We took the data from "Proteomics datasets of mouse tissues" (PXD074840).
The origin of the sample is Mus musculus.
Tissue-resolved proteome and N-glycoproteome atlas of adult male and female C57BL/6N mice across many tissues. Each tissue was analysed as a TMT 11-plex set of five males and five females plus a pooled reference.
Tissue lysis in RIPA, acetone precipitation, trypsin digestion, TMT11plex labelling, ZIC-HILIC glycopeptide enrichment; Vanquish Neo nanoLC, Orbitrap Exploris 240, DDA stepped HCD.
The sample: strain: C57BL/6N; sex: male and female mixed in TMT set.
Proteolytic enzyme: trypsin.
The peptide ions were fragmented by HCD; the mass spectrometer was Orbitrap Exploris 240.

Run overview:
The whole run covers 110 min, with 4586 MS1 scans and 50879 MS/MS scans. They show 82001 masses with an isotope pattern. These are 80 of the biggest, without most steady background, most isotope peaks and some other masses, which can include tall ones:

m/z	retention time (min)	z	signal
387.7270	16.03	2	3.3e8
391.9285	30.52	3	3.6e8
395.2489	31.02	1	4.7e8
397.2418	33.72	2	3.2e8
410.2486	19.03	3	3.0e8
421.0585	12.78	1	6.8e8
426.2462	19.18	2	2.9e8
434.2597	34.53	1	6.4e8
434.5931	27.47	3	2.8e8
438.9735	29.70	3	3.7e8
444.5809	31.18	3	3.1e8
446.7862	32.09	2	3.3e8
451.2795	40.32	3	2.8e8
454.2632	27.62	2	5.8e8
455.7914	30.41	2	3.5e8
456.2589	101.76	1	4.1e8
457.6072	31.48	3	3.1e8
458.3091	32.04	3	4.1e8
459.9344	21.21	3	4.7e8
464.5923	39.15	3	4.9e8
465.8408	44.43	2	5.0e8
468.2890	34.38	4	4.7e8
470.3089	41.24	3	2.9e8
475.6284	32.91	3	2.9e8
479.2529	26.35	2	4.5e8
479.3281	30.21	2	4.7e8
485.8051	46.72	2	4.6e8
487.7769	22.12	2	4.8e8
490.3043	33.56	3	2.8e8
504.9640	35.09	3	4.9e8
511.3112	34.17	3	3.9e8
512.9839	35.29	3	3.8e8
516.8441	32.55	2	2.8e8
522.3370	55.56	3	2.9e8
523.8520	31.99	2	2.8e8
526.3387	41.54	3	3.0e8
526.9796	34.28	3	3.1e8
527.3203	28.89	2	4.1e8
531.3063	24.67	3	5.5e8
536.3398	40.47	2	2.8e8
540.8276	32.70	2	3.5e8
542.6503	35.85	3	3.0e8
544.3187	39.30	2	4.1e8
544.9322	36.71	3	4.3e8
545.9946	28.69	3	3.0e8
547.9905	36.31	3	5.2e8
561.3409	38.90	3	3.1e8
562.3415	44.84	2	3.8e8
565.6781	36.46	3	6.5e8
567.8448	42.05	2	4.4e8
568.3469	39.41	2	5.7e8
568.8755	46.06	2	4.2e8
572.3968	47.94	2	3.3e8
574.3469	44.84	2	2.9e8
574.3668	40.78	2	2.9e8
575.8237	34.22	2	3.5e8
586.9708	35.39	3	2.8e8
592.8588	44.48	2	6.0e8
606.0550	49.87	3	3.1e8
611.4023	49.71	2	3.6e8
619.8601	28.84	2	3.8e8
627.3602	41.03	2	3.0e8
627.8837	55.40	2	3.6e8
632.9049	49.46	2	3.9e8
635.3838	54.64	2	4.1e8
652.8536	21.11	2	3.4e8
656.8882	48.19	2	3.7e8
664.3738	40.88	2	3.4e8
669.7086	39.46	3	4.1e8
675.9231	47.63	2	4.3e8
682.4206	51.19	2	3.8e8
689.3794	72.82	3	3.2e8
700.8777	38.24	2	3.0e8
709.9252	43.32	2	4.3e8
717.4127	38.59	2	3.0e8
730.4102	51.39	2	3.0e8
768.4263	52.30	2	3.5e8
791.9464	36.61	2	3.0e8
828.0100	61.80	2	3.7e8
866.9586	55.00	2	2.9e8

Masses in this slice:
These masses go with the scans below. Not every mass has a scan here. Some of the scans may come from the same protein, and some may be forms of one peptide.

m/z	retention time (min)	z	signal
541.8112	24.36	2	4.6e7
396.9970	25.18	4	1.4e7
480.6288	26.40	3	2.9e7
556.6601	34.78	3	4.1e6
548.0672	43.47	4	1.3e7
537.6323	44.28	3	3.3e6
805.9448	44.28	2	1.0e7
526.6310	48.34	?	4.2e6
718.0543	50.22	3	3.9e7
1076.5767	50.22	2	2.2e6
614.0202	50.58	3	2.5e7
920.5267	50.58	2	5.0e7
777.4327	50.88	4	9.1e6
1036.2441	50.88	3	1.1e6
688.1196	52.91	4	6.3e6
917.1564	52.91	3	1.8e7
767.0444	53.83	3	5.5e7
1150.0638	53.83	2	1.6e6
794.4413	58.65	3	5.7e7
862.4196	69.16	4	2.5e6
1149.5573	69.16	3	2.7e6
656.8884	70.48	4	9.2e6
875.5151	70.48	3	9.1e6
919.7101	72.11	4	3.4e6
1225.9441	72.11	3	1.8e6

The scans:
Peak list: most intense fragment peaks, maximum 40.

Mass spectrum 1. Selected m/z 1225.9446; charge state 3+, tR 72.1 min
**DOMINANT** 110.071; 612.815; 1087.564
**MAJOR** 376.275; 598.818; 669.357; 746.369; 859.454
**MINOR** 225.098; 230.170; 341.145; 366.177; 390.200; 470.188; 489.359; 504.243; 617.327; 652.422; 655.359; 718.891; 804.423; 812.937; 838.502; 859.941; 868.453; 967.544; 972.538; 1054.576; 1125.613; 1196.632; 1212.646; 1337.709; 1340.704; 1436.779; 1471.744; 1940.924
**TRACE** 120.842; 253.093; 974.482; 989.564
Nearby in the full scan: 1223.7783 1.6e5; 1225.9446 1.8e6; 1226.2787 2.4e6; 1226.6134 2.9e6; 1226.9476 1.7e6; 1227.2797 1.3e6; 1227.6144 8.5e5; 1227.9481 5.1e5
Candidates, best first:
#1 [TMT6plex]-C[Carbamidomethyl]NLEIIDHIVGNQPDQEMQSASEWYLK[TMT6plex] (high, 99%)
Protein: 4-hydroxyphenylpyruvate dioxygenase (Hpd, P49429)
Peaks accounted for:
- y1, 376.275
- y2, 489.359
- y3, 652.422
- y4, 838.502
- y5, 967.544
- y6, 1054.576
- y7, 1125.613
- y8, 1212.646
- y9, 1340.704
- y10, 1471.744
- y14, 1940.924
- b1, 390.200
- b2, 504.243
- b3, 617.327
- b4, 746.369
- b5, 859.454
- b6, 972.538
- b7, 1087.564
- b8++, 612.815
- b9, 1337.709
- b9++, 669.357
- b10, 1436.779
- b10++, 718.891
- b12++, 804.423
- b13++, 868.453
- b13-NH3++, 859.941
- internal DH-CO, 225.098
- internal DH, 253.093
- internal QPD, 341.145
- internal IDH, 366.177
- internal PDQE, 470.188
- imm(H), 110.071
- tag ion, 230.170

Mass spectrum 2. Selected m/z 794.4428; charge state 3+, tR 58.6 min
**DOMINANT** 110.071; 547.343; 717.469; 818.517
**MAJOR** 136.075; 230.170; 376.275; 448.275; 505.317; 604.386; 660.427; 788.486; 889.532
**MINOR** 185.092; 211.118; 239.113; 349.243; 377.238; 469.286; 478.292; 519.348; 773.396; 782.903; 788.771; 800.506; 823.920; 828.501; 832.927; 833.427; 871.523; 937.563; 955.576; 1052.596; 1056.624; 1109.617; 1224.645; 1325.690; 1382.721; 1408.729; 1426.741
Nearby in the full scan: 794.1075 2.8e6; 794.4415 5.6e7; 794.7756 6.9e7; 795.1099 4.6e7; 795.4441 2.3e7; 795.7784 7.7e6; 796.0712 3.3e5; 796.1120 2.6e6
Candidates, best first:
#1 [TMT6plex]-FAVLQTYGDTTHTLVEK[TMT6plex] (high, 99%)
Protein: 4-hydroxyphenylpyruvate dioxygenase (Hpd, P49429)
Peaks accounted for:
- y1, 376.275
- y2, 505.317
- y3, 604.386
- y4, 717.469
- y5, 818.517
- y6, 955.576
- y6++, 478.292
- y7, 1056.624
- b1, 377.238
- b2, 448.275
- b3, 547.343
- b4, 660.427
- b5, 788.486
- b6, 889.532
- b7, 1052.596
- b8, 1109.617
- b9, 1224.645
- b10, 1325.690
- b11, 1426.741
- b13++, 832.927
- y5-H2O, 800.506
- y6-H2O, 937.563
- y6-H2O++, 469.286
- b6-H2O, 871.523
- b11-H2O, 1408.729
- b12-H2O++, 773.396
- b13-H2O++, 823.920
- a1, 349.243
- a3, 519.348
- p-NH3+++, 788.771
- internal TH-CO, 211.118
- internal TH, 239.113
- imm(H), 110.071
- imm(Y), 136.075
- tag ion, 230.170
- b13++ isotope, 833.427

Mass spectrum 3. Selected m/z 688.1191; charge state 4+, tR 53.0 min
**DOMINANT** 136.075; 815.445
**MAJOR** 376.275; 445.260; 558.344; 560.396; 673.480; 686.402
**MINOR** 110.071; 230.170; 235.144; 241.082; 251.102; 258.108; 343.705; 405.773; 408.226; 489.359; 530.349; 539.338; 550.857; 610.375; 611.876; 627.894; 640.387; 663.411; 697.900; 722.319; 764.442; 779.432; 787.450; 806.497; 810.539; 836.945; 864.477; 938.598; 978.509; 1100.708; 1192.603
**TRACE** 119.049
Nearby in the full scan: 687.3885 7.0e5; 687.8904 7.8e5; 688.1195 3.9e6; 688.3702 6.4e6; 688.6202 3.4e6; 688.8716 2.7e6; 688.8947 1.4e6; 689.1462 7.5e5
Candidates, best first:
#1 [TMT6plex]-SQIQEYVDYN[Deamidated]GGAGVQHIALK[TMT6plex] (high, 99%)
Protein: 4-hydroxyphenylpyruvate dioxygenase (Hpd, P49429)
Peaks accounted for:
- y1, 376.275
- y2, 489.359
- y3, 560.396
- y4, 673.480
- y5, 810.539
- y5++, 405.773
- y6, 938.598
- y10++, 611.876
- y11++, 640.387
- y12++, 697.900
- y13++, 779.432
- y14++, 836.945
- b2, 445.260
- b3, 558.344
- b4, 686.402
- b5, 815.445
- b6, 978.509
- b8, 1192.603
- y8-NH3++, 539.338
- a3, 530.349
- a5, 787.450
- internal QE, 258.108
- imm(H), 110.071
- imm(Y), 136.075
- tag ion, 230.170

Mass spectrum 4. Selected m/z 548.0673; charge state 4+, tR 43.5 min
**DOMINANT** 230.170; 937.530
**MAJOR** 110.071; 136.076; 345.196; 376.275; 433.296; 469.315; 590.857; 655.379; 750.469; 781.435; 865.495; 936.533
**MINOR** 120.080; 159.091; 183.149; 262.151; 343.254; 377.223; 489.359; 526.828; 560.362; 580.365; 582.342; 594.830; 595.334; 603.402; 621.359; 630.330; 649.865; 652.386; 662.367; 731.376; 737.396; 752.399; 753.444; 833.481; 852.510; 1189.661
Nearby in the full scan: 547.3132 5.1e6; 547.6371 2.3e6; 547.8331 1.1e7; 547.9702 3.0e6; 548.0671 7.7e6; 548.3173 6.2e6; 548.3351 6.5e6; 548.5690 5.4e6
Candidates, best first:
#1 IVREPWVEQDK[TMT6plex]FGK[TMT6plex] (high, 99%)
Protein: 4-hydroxyphenylpyruvate dioxygenase (Hpd, P49429)
Peaks accounted for:
- y1, 376.275
- y2, 433.296
- y3, 580.365
- y4++, 469.315
- y5++, 526.828
- y6++, 590.857
- y7++, 655.379
- b6, 781.435
- y6-NH3++, 582.342
- a6, 753.444
- imm(F), 120.080
- imm(W), 159.091
- tag ion, 230.170

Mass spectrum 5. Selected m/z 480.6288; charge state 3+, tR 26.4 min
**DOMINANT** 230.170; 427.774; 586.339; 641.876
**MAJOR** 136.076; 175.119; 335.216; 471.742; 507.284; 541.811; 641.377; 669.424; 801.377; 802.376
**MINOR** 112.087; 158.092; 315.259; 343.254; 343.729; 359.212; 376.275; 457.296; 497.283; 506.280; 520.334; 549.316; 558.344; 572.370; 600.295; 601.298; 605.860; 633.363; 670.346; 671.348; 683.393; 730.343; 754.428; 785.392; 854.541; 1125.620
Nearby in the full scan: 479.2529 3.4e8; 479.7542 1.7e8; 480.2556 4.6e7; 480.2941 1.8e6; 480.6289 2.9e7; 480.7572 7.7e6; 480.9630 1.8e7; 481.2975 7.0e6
Candidates, best first:
#1 [TMT6plex]-INEPAPGRK[TMT6plex] (high, 99%)
Protein: 4-hydroxyphenylpyruvate dioxygenase (Hpd, P49429)
Peaks accounted for:
- y1, 376.275
- y4++, 343.729
- y6, 854.541
- y6++, 427.774
- y8++, 549.316
- b1, 343.254
- b2, 457.296
- b3, 586.339
- b4, 683.393
- b5, 754.428
- y3-NH3, 572.370
- y4-NH3, 669.424
- y4-NH3++, 335.216
- a1, 315.259
- a3, 558.344
- imm(R-NH3), 112.087
- tag ion, 230.170

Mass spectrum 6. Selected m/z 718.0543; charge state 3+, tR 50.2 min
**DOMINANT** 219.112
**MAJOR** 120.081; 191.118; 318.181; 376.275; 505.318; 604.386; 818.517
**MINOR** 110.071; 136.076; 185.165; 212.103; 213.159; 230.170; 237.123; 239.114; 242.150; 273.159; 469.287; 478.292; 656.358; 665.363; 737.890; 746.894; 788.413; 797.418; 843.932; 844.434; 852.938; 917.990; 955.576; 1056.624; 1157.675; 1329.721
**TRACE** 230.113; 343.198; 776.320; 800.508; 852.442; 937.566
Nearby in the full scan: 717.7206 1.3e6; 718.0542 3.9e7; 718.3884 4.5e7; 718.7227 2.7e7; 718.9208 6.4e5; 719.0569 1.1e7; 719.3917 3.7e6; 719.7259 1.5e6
Compared with scan 2, the neutral mass is about 229.17 Da lighter. Shared peaks include scan 2's y1, y2, y3, y5, y6, y6++ and y7. Moved by the same mass: scan 2's b2 to 219.112, b3 to 318.181.
Candidates, best first:
#1 FAVLQTYGDTTHTLVEK[TMT6plex] (high, 99%)
Protein: 4-hydroxyphenylpyruvate dioxygenase (Hpd, P49429)
Peaks accounted for:
- y1, 376.275
- y2, 505.318
- y3, 604.386
- y5, 818.517
- y6, 955.576
- y6++, 478.292
- y7, 1056.624
- y8, 1157.675
- y10, 1329.721
- y10++, 665.363
- y11++, 746.894
- y12++, 797.418
- y14++, 917.990
- b2, 219.112
- b3, 318.181
- y5-H2O, 800.508
- y6-H2O, 937.566
- y6-H2O++, 469.287
- y10-H2O++, 656.358
- y11-H2O++, 737.890
- y12-H2O++, 788.413
- y13-H2O++, 852.442
- y13-NH3++, 852.938
- a2, 191.118
- internal VL-CO, 185.165
- internal QT-H2O, 212.103
- internal VL, 213.159
- internal QT, 230.113
- internal TH, 239.114
- internal LQ, 242.150
- internal LQT, 343.198
- imm(H), 110.071
- imm(F), 120.081
- imm(Y), 136.076
- tag ion, 230.170

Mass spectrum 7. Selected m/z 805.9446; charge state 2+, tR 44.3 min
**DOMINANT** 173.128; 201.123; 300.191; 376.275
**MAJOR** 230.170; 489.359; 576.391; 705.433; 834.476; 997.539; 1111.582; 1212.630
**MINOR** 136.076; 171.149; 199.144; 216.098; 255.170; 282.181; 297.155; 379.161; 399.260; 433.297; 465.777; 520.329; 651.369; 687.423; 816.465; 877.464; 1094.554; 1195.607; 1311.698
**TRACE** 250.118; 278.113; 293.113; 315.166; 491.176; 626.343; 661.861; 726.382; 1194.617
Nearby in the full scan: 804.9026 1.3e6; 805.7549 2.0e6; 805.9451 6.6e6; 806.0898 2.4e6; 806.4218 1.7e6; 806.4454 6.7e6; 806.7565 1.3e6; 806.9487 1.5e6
Candidates, best first:
#1 SIVVTNYEESIK[TMT6plex] (high, 99%)
Protein: 4-hydroxyphenylpyruvate dioxygenase (Hpd, P49429)
Peaks accounted for:
- y1, 376.275
- y2, 489.359
- y3, 576.391
- y4, 705.433
- y5, 834.476
- y6, 997.539
- y7, 1111.582
- y8, 1212.630
- y9, 1311.698
- b2, 201.123
- b3, 300.191
- b4, 399.260
- y4-H2O, 687.423
- y5-H2O, 816.465
- y7-NH3, 1094.554
- y8-H2O, 1194.617
- y8-NH3, 1195.607
- b3-H2O, 282.181
- a2, 173.128
- internal VV-CO, 171.149
- internal VV, 199.144
- internal TN, 216.098
- internal NY-CO, 250.118
- internal NY, 278.113
- internal YE, 293.113
- internal VTN-H2O, 297.155
- internal VTN, 315.166
- internal TNY, 379.161
- imm(Y), 136.076
- tag ion, 230.170

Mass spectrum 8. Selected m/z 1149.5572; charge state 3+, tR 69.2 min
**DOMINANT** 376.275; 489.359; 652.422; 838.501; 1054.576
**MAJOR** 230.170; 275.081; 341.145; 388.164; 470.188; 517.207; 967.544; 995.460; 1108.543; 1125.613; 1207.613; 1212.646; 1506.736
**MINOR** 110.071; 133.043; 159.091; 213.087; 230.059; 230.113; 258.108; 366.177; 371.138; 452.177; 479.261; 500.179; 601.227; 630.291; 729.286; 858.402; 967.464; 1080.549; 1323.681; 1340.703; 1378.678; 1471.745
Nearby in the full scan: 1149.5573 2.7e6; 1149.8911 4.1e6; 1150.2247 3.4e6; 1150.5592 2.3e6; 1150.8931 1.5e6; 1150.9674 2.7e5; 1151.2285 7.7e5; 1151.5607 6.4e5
Against scan 1, this peptide measures about 229.16 Da lighter. Recurring here: that scan's y3, y4, y5, y6, y7, y8, y9 and y10. Shifted by that mass: scan 1's b2 to 275.081, b3 to 388.164, b4 to 517.207, b5 to 630.291, b7 to 858.402.
Candidates, best first:
#1 C[Carbamidomethyl]NLEIIDHIVGNQPDQEMQSASEWYLK[TMT6plex] (high, 99%)
Protein: 4-hydroxyphenylpyruvate dioxygenase (Hpd, P49429)
Peaks accounted for:
- y1, 376.275
- y2, 489.359
- y3, 652.422
- y4, 838.501
- y5, 967.544
- y6, 1054.576
- y7, 1125.613
- y8, 1212.646
- y9, 1340.703
- y10, 1471.745
- b2, 275.081
- b3, 388.164
- b4, 517.207
- b5, 630.291
- b7, 858.402
- b8, 995.460
- b9, 1108.543
- b10, 1207.613
- b12, 1378.678
- b13, 1506.736
- y9-NH3, 1323.681
- b3-NH3, 371.138
- b4-NH3, 500.179
- a1, 133.043
- a8, 967.464
- a9, 1080.549
- internal PD, 213.087
- internal QE-CO, 230.113
- internal QE, 258.108
- internal QPD, 341.145
- internal IDH, 366.177
- internal PDQE, 470.188
- internal IIDH, 479.261
- internal PDQEM, 601.227
- internal PDQEMQ, 729.286
- imm(H), 110.071
- imm(W), 159.091
- tag ion, 230.170

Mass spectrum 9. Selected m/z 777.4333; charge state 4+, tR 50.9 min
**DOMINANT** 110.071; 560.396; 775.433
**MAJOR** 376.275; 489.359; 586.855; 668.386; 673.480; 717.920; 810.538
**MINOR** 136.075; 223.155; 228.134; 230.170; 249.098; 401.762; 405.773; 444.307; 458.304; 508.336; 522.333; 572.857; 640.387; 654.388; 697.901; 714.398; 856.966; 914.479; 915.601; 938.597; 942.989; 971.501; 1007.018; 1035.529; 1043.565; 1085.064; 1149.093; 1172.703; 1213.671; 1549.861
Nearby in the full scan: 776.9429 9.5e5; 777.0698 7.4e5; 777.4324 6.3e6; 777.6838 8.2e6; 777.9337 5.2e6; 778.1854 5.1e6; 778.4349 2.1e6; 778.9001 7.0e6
Compared with scan 3, the neutral mass is about 357.26 Da heavier. The peaks in common include that scan's y2, y3, y4, y5, y5++, y6, y11++ and y12++. Shifted by that mass: that scan's b3 to 915.601 (b4 here), b5 to 1172.703 (b6 here), b8 to 1549.861 (b9 here).
Candidates, best first:
#1 [TMT6plex]-K[TMT6plex]SQIQEYVDYN[Deamidated]GGAGVQHIALK[TMT6plex] (high, 99%)
Protein: 4-hydroxyphenylpyruvate dioxygenase (Hpd, P49429)
Peaks accounted for:
- y1, 376.275
- y2, 489.359
- y3, 560.396
- y4, 673.480
- y5, 810.538
- y5++, 405.773
- y6, 938.597
- y11++, 640.387
- y12++, 697.901
- b3++, 401.762
- b4, 915.601
- b4++, 458.304
- b5++, 522.333
- b6, 1172.703
- b6++, 586.855
- b7++, 668.386
- b8++, 717.920
- b9, 1549.861
- b9++, 775.433
- b10++, 856.966
- b11++, 914.479
- b12++, 942.989
- b13++, 971.501
- b14++, 1007.018
- b15++, 1035.529
- b16++, 1085.064
- b17++, 1149.093
- internal VQ, 228.134
- imm(H), 110.071
- imm(Y), 136.075
- tag ion, 230.170

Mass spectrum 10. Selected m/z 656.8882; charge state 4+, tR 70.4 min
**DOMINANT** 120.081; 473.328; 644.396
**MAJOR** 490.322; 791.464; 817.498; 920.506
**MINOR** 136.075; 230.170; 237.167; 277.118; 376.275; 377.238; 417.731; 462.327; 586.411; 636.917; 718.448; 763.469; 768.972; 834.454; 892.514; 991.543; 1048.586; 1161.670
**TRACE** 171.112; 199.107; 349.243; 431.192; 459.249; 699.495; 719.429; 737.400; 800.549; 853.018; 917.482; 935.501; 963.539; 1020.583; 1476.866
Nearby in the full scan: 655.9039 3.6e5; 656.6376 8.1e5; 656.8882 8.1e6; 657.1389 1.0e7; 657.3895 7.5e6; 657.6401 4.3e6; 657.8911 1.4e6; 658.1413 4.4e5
Candidates, best first:
#1 [TMT6plex]-FLPGFEAPTYK[TMT6plex]DTLLPK[TMT6plex] (high, 99%)
Protein: 4-hydroxyphenylpyruvate dioxygenase (Hpd, P49429)
Peaks accounted for:
- y1, 376.275
- y2, 473.328
- y2++, 237.167
- y3, 586.411
- y4, 699.495
- y5, 800.549
- y7++, 636.917
- y8++, 718.448
- y9++, 768.972
- y10++, 817.498
- y11++, 853.018
- b1, 377.238
- b2, 490.322
- b4, 644.396
- b5, 791.464
- b6, 920.506
- b7, 991.543
- a1, 349.243
- a2, 462.327
- a5, 763.469
- a6, 892.514
- internal PT-CO, 171.112
- internal PT, 199.107
- internal FE, 277.118
- internal PGFE, 431.192
- internal PTYK[TMT6plex], 719.429
- internal TYK[TMT6plex]D, 737.400
- internal PTYK[TMT6plex]D, 834.454
- internal PTYK[TMT6plex]DT, 935.501
- imm(F), 120.081
- imm(Y), 136.075
- tag ion, 230.170

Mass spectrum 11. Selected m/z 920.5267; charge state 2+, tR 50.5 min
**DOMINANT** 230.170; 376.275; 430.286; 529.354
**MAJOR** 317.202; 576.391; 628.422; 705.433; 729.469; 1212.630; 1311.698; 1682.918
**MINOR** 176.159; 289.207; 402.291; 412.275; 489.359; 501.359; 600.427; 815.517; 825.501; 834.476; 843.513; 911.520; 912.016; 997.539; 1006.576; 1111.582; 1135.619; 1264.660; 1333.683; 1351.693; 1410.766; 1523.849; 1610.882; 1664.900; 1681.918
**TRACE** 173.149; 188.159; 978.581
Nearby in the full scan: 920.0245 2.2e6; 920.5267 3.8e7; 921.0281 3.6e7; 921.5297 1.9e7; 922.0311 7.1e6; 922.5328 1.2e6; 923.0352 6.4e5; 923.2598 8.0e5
Relative to scan 7, the neutral mass is about 229.16 Da heavier. Shared peaks include that scan's y2, y3, y4, y5, y6, y7, y8 and y9. Shifted by that mass: that scan's b2 to 430.286, b3 to 529.354, b4 to 628.422.
Candidates, best first:
#1 [TMT6plex]-SIVVTNYEESIK[TMT6plex] (high, 99%)
Protein: 4-hydroxyphenylpyruvate dioxygenase (Hpd, P49429)
Peaks accounted for:
- y1, 376.275
- y2, 489.359
- y3, 576.391
- y4, 705.433
- y5, 834.476
- y6, 997.539
- y7, 1111.582
- y8, 1212.630
- y9, 1311.698
- y10, 1410.766
- y11, 1523.849
- b1, 317.202
- b2, 430.286
- b3, 529.354
- b4, 628.422
- b5, 729.469
- b6, 843.513
- b7, 1006.576
- b8, 1135.619
- b9, 1264.660
- b10, 1351.693
- b2-H2O, 412.275
- b6-H2O, 825.501
- b10-H2O, 1333.683
- a1, 289.207
- a2, 402.291
- a3, 501.359
- a4, 600.427
- a6, 815.517
- a7, 978.581
- p-H2O++, 911.520
- p-NH3++, 912.016
- tag ion, 230.170

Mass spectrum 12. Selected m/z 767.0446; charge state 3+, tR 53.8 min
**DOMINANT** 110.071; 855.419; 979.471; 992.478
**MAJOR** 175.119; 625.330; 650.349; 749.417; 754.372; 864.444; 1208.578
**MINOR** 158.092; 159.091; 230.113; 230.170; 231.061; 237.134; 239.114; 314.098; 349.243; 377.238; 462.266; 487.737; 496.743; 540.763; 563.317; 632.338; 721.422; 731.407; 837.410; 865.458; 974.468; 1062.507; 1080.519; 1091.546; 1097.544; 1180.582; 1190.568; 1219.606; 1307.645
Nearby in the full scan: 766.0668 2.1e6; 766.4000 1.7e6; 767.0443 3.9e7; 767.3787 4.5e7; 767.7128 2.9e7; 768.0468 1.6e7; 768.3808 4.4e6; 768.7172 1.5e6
Candidates, best first:
#1 [TMT6plex]-FWSVDDTQVHTEYSSLR (high, 99%)
Protein: 4-hydroxyphenylpyruvate dioxygenase (Hpd, P49429)
Peaks accounted for:
- y1, 175.119
- y4, 462.266
- y5, 625.330
- y6, 754.372
- y7, 855.419
- y8, 992.478
- y8++, 496.743
- y9, 1091.546
- y10, 1219.606
- b1, 377.238
- b2, 563.317
- b3, 650.349
- b4, 749.417
- b5, 864.444
- b6, 979.471
- b7, 1080.519
- b8, 1208.578
- b9, 1307.645
- y1-NH3, 158.092
- y7-H2O, 837.410
- y8-H2O, 974.468
- y8-H2O++, 487.737
- b3-H2O, 632.338
- b4-H2O, 731.407
- b7-H2O, 1062.507
- b8-H2O, 1190.568
- a1, 349.243
- a4, 721.422
- a8, 1180.582
- internal TQ, 230.113
- internal DD, 231.061
- internal VH, 237.134
- internal HT, 239.114
- imm(H), 110.071
- imm(W), 159.091
- tag ion, 230.170

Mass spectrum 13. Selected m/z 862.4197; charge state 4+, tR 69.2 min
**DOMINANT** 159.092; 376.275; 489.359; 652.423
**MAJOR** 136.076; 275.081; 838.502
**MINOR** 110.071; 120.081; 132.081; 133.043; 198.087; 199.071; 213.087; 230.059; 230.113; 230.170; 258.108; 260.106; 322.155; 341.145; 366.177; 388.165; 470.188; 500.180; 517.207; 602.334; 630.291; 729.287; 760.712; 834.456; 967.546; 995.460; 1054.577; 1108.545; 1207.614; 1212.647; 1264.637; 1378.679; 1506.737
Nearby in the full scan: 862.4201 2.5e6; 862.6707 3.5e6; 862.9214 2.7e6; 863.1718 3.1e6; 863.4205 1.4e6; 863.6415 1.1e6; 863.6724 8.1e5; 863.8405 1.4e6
The same neutral mass as scan 8, in a different charge state and at about the same time. Shared peaks include that scan's b13, y1, y2, y3, y4, y5, y6 and y8.
Candidates, best first:
#1 C[Carbamidomethyl]NLEIIDHIVGNQPDQEMQSASEWYLK[TMT6plex] (high, 99%)
Protein: 4-hydroxyphenylpyruvate dioxygenase (Hpd, P49429)
Peaks accounted for:
- y1, 376.275
- y2, 489.359
- y3, 652.423
- y4, 838.502
- y5, 967.546
- y6, 1054.577
- y8, 1212.647
- b2, 275.081
- b3, 388.165
- b4, 517.207
- b5, 630.291
- b8, 995.460
- b9, 1108.545
- b10, 1207.614
- b11, 1264.637
- b12, 1378.679
- b13, 1506.737
- b4-NH3, 500.180
- a1, 133.043
- internal PD, 213.087
- internal QE-CO, 230.113
- internal QE, 258.108
- internal MQ, 260.106
- internal QPD, 341.145
- internal IDH, 366.177
- internal PDQE, 470.188
- internal PDQEMQ, 729.287
- imm(H), 110.071
- imm(Y), 136.076
- imm(W), 159.092
- tag ion, 230.170

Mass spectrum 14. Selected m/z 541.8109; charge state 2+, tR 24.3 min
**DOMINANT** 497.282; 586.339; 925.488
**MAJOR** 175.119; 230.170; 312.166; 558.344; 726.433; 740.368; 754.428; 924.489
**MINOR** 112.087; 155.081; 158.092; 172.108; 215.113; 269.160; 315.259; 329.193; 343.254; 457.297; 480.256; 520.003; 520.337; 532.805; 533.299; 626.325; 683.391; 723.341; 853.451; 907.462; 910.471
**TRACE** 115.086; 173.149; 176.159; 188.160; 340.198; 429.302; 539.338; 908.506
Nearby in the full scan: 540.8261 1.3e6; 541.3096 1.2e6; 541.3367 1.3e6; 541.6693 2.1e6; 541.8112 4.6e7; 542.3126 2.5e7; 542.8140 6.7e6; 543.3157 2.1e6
Against scan 5, the neutral mass is about 357.26 Da lighter. Recurring here: that scan's b1, b2, b3, b4 and b5. Shifted by that mass: scan 5's y6 to 497.282 (y5 here).
Candidates, best first:
#1 [TMT6plex]-INEPAPGR (high, 99%)
Protein: 4-hydroxyphenylpyruvate dioxygenase (Hpd, P49429)
Peaks accounted for:
- y1, 175.119
- y3, 329.193
- y5, 497.282
- y6, 626.325
- y7, 740.368
- b1, 343.254
- b2, 457.297
- b3, 586.339
- b4, 683.391
- b5, 754.428
- b7, 908.506
- y1-NH3, 158.092
- y2-NH3, 215.113
- y3-NH3, 312.166
- y5-NH3, 480.256
- y7-NH3, 723.341
- a1, 315.259
- a2, 429.302
- a3, 558.344
- a5, 726.433
- p-H2O++, 532.805
- p-NH3++, 533.299
- internal PG, 155.081
- imm(R-NH3), 112.087
- tag ion, 230.170

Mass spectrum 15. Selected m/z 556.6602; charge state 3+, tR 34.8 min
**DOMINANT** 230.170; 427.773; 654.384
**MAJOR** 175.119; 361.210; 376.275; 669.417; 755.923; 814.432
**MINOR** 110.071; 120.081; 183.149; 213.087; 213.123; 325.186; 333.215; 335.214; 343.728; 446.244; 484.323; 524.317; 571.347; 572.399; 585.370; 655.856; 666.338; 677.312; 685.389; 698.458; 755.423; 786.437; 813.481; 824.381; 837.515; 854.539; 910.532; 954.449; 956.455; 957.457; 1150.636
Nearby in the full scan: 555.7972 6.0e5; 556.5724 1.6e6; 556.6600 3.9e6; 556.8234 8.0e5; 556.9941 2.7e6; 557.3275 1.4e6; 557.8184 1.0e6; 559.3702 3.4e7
Against scan 5, the neutral mass is about 228.09 Da heavier. Shared peaks include that scan's y1, y4++, y6 and y6++. Shifted by that mass: scan 5's b1 to 571.347 (b3 here), b2 to 685.389 (b4 here), b3 to 814.432 (b5 here).
Candidates, best first:
#1 [TMT6plex]-MPINEPAPGRK[TMT6plex] (high, 99%)
Protein: 4-hydroxyphenylpyruvate dioxygenase (Hpd, P49429)
Peaks accounted for:
- y1, 376.275
- y4++, 343.728
- y6, 854.539
- y6++, 427.773
- y10++, 654.384
- b1, 361.210
- b3, 571.347
- b4, 685.389
- b5, 814.432
- y4-NH3, 669.417
- y4-NH3++, 335.214
- y6-NH3, 837.515
- a1, 333.215
- a5, 786.437
- internal PIN, 325.186
- tag ion, 230.170

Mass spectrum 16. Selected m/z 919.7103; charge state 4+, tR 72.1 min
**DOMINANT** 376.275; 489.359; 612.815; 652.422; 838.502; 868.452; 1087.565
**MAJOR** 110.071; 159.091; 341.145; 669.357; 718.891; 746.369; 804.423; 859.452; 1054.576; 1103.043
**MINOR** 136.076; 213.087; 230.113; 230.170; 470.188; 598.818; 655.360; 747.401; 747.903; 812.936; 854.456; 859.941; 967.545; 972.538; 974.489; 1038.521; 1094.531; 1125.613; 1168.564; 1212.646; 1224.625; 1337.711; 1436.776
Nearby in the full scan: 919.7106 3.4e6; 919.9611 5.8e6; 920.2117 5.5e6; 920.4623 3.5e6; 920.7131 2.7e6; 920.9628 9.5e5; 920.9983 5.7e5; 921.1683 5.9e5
Same neutral mass as scan 1, in a different charge state and at about the same time. Shared peaks include scan 1's y1, y2, y3, y4, y5, y6, y7 and y8.
Candidates, best first:
#1 [TMT6plex]-C[Carbamidomethyl]NLEIIDHIVGNQPDQEMQSASEWYLK[TMT6plex] (high, 99%)
Protein: 4-hydroxyphenylpyruvate dioxygenase (Hpd, P49429)
Peaks accounted for:
- y1, 376.275
- y2, 489.359
- y3, 652.422
- y4, 838.502
- y5, 967.545
- y6, 1054.576
- y7, 1125.613
- y8, 1212.646
- b4, 746.369
- b5, 859.452
- b6, 972.538
- b7, 1087.565
- b8, 1224.625
- b8++, 612.815
- b9, 1337.711
- b9++, 669.357
- b10, 1436.776
- b10++, 718.891
- b11++, 747.401
- b12++, 804.423
- b13++, 868.452
- b15++, 974.489
- b16++, 1038.521
- b17++, 1103.043
- b18++, 1168.564
- b13-NH3++, 859.941
- b17-NH3++, 1094.531
- internal PD, 213.087
- internal QPD, 341.145
- internal PDQE, 470.188
- imm(H), 110.071
- imm(Y), 136.076
- imm(W), 159.091
- tag ion, 230.170
- b11++ isotope, 747.903

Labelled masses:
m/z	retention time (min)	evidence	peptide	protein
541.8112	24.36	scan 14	[TMT6plex]-INEPAPGR	Hpd
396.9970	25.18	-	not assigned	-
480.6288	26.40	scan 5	[TMT6plex]-INEPAPGRK[TMT6plex]	Hpd
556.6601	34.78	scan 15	[TMT6plex]-MPINEPAPGRK[TMT6plex]	Hpd
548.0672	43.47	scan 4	IVREPWVEQDK[TMT6plex]FGK[TMT6plex]	Hpd
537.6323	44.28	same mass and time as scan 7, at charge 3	SIVVTNYEESIK[TMT6plex]	Hpd
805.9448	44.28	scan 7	SIVVTNYEESIK[TMT6plex]	Hpd
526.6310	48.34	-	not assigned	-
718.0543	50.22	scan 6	FAVLQTYGDTTHTLVEK[TMT6plex]	Hpd
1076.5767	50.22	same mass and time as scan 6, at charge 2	FAVLQTYGDTTHTLVEK[TMT6plex]	Hpd
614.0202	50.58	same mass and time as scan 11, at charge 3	[TMT6plex]-SIVVTNYEESIK[TMT6plex]	Hpd
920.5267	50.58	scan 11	[TMT6plex]-SIVVTNYEESIK[TMT6plex]	Hpd
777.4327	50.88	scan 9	[TMT6plex]-K[TMT6plex]SQIQEYVDYN[Deamidated]GGAGVQHIALK[TMT6plex]	Hpd
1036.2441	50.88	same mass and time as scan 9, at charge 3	[TMT6plex]-K[TMT6plex]SQIQEYVDYN[Deamidated]GGAGVQHIALK[TMT6plex]	Hpd
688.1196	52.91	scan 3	[TMT6plex]-SQIQEYVDYN[Deamidated]GGAGVQHIALK[TMT6plex]	Hpd
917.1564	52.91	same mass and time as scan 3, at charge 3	[TMT6plex]-SQIQEYVDYN[Deamidated]GGAGVQHIALK[TMT6plex]	Hpd
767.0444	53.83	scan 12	[TMT6plex]-FWSVDDTQVHTEYSSLR	Hpd
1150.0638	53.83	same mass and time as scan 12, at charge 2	[TMT6plex]-FWSVDDTQVHTEYSSLR	Hpd
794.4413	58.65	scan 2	[TMT6plex]-FAVLQTYGDTTHTLVEK[TMT6plex]	Hpd
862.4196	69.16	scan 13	C[Carbamidomethyl]NLEIIDHIVGNQPDQEMQSASEWYLK[TMT6plex]	Hpd
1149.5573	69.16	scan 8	C[Carbamidomethyl]NLEIIDHIVGNQPDQEMQSASEWYLK[TMT6plex]	Hpd
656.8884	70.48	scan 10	[TMT6plex]-FLPGFEAPTYK[TMT6plex]DTLLPK[TMT6plex]	Hpd
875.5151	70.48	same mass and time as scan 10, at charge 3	[TMT6plex]-FLPGFEAPTYK[TMT6plex]DTLLPK[TMT6plex]	Hpd
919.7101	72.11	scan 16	[TMT6plex]-C[Carbamidomethyl]NLEIIDHIVGNQPDQEMQSASEWYLK[TMT6plex]	Hpd
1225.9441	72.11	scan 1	[TMT6plex]-C[Carbamidomethyl]NLEIIDHIVGNQPDQEMQSASEWYLK[TMT6plex]	Hpd

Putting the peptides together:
- Scans 1, 2, 3, 4, 5, 6, 7, 8, 9, 10, 11, 12, 13, 14, 15 and 16: 11 peptides of 4-hydroxyphenylpyruvate dioxygenase (Hpd, P49429). These scans cover residues 117-130, 133-149, 156-172, 176-202 and 209-270 of its 393 residues.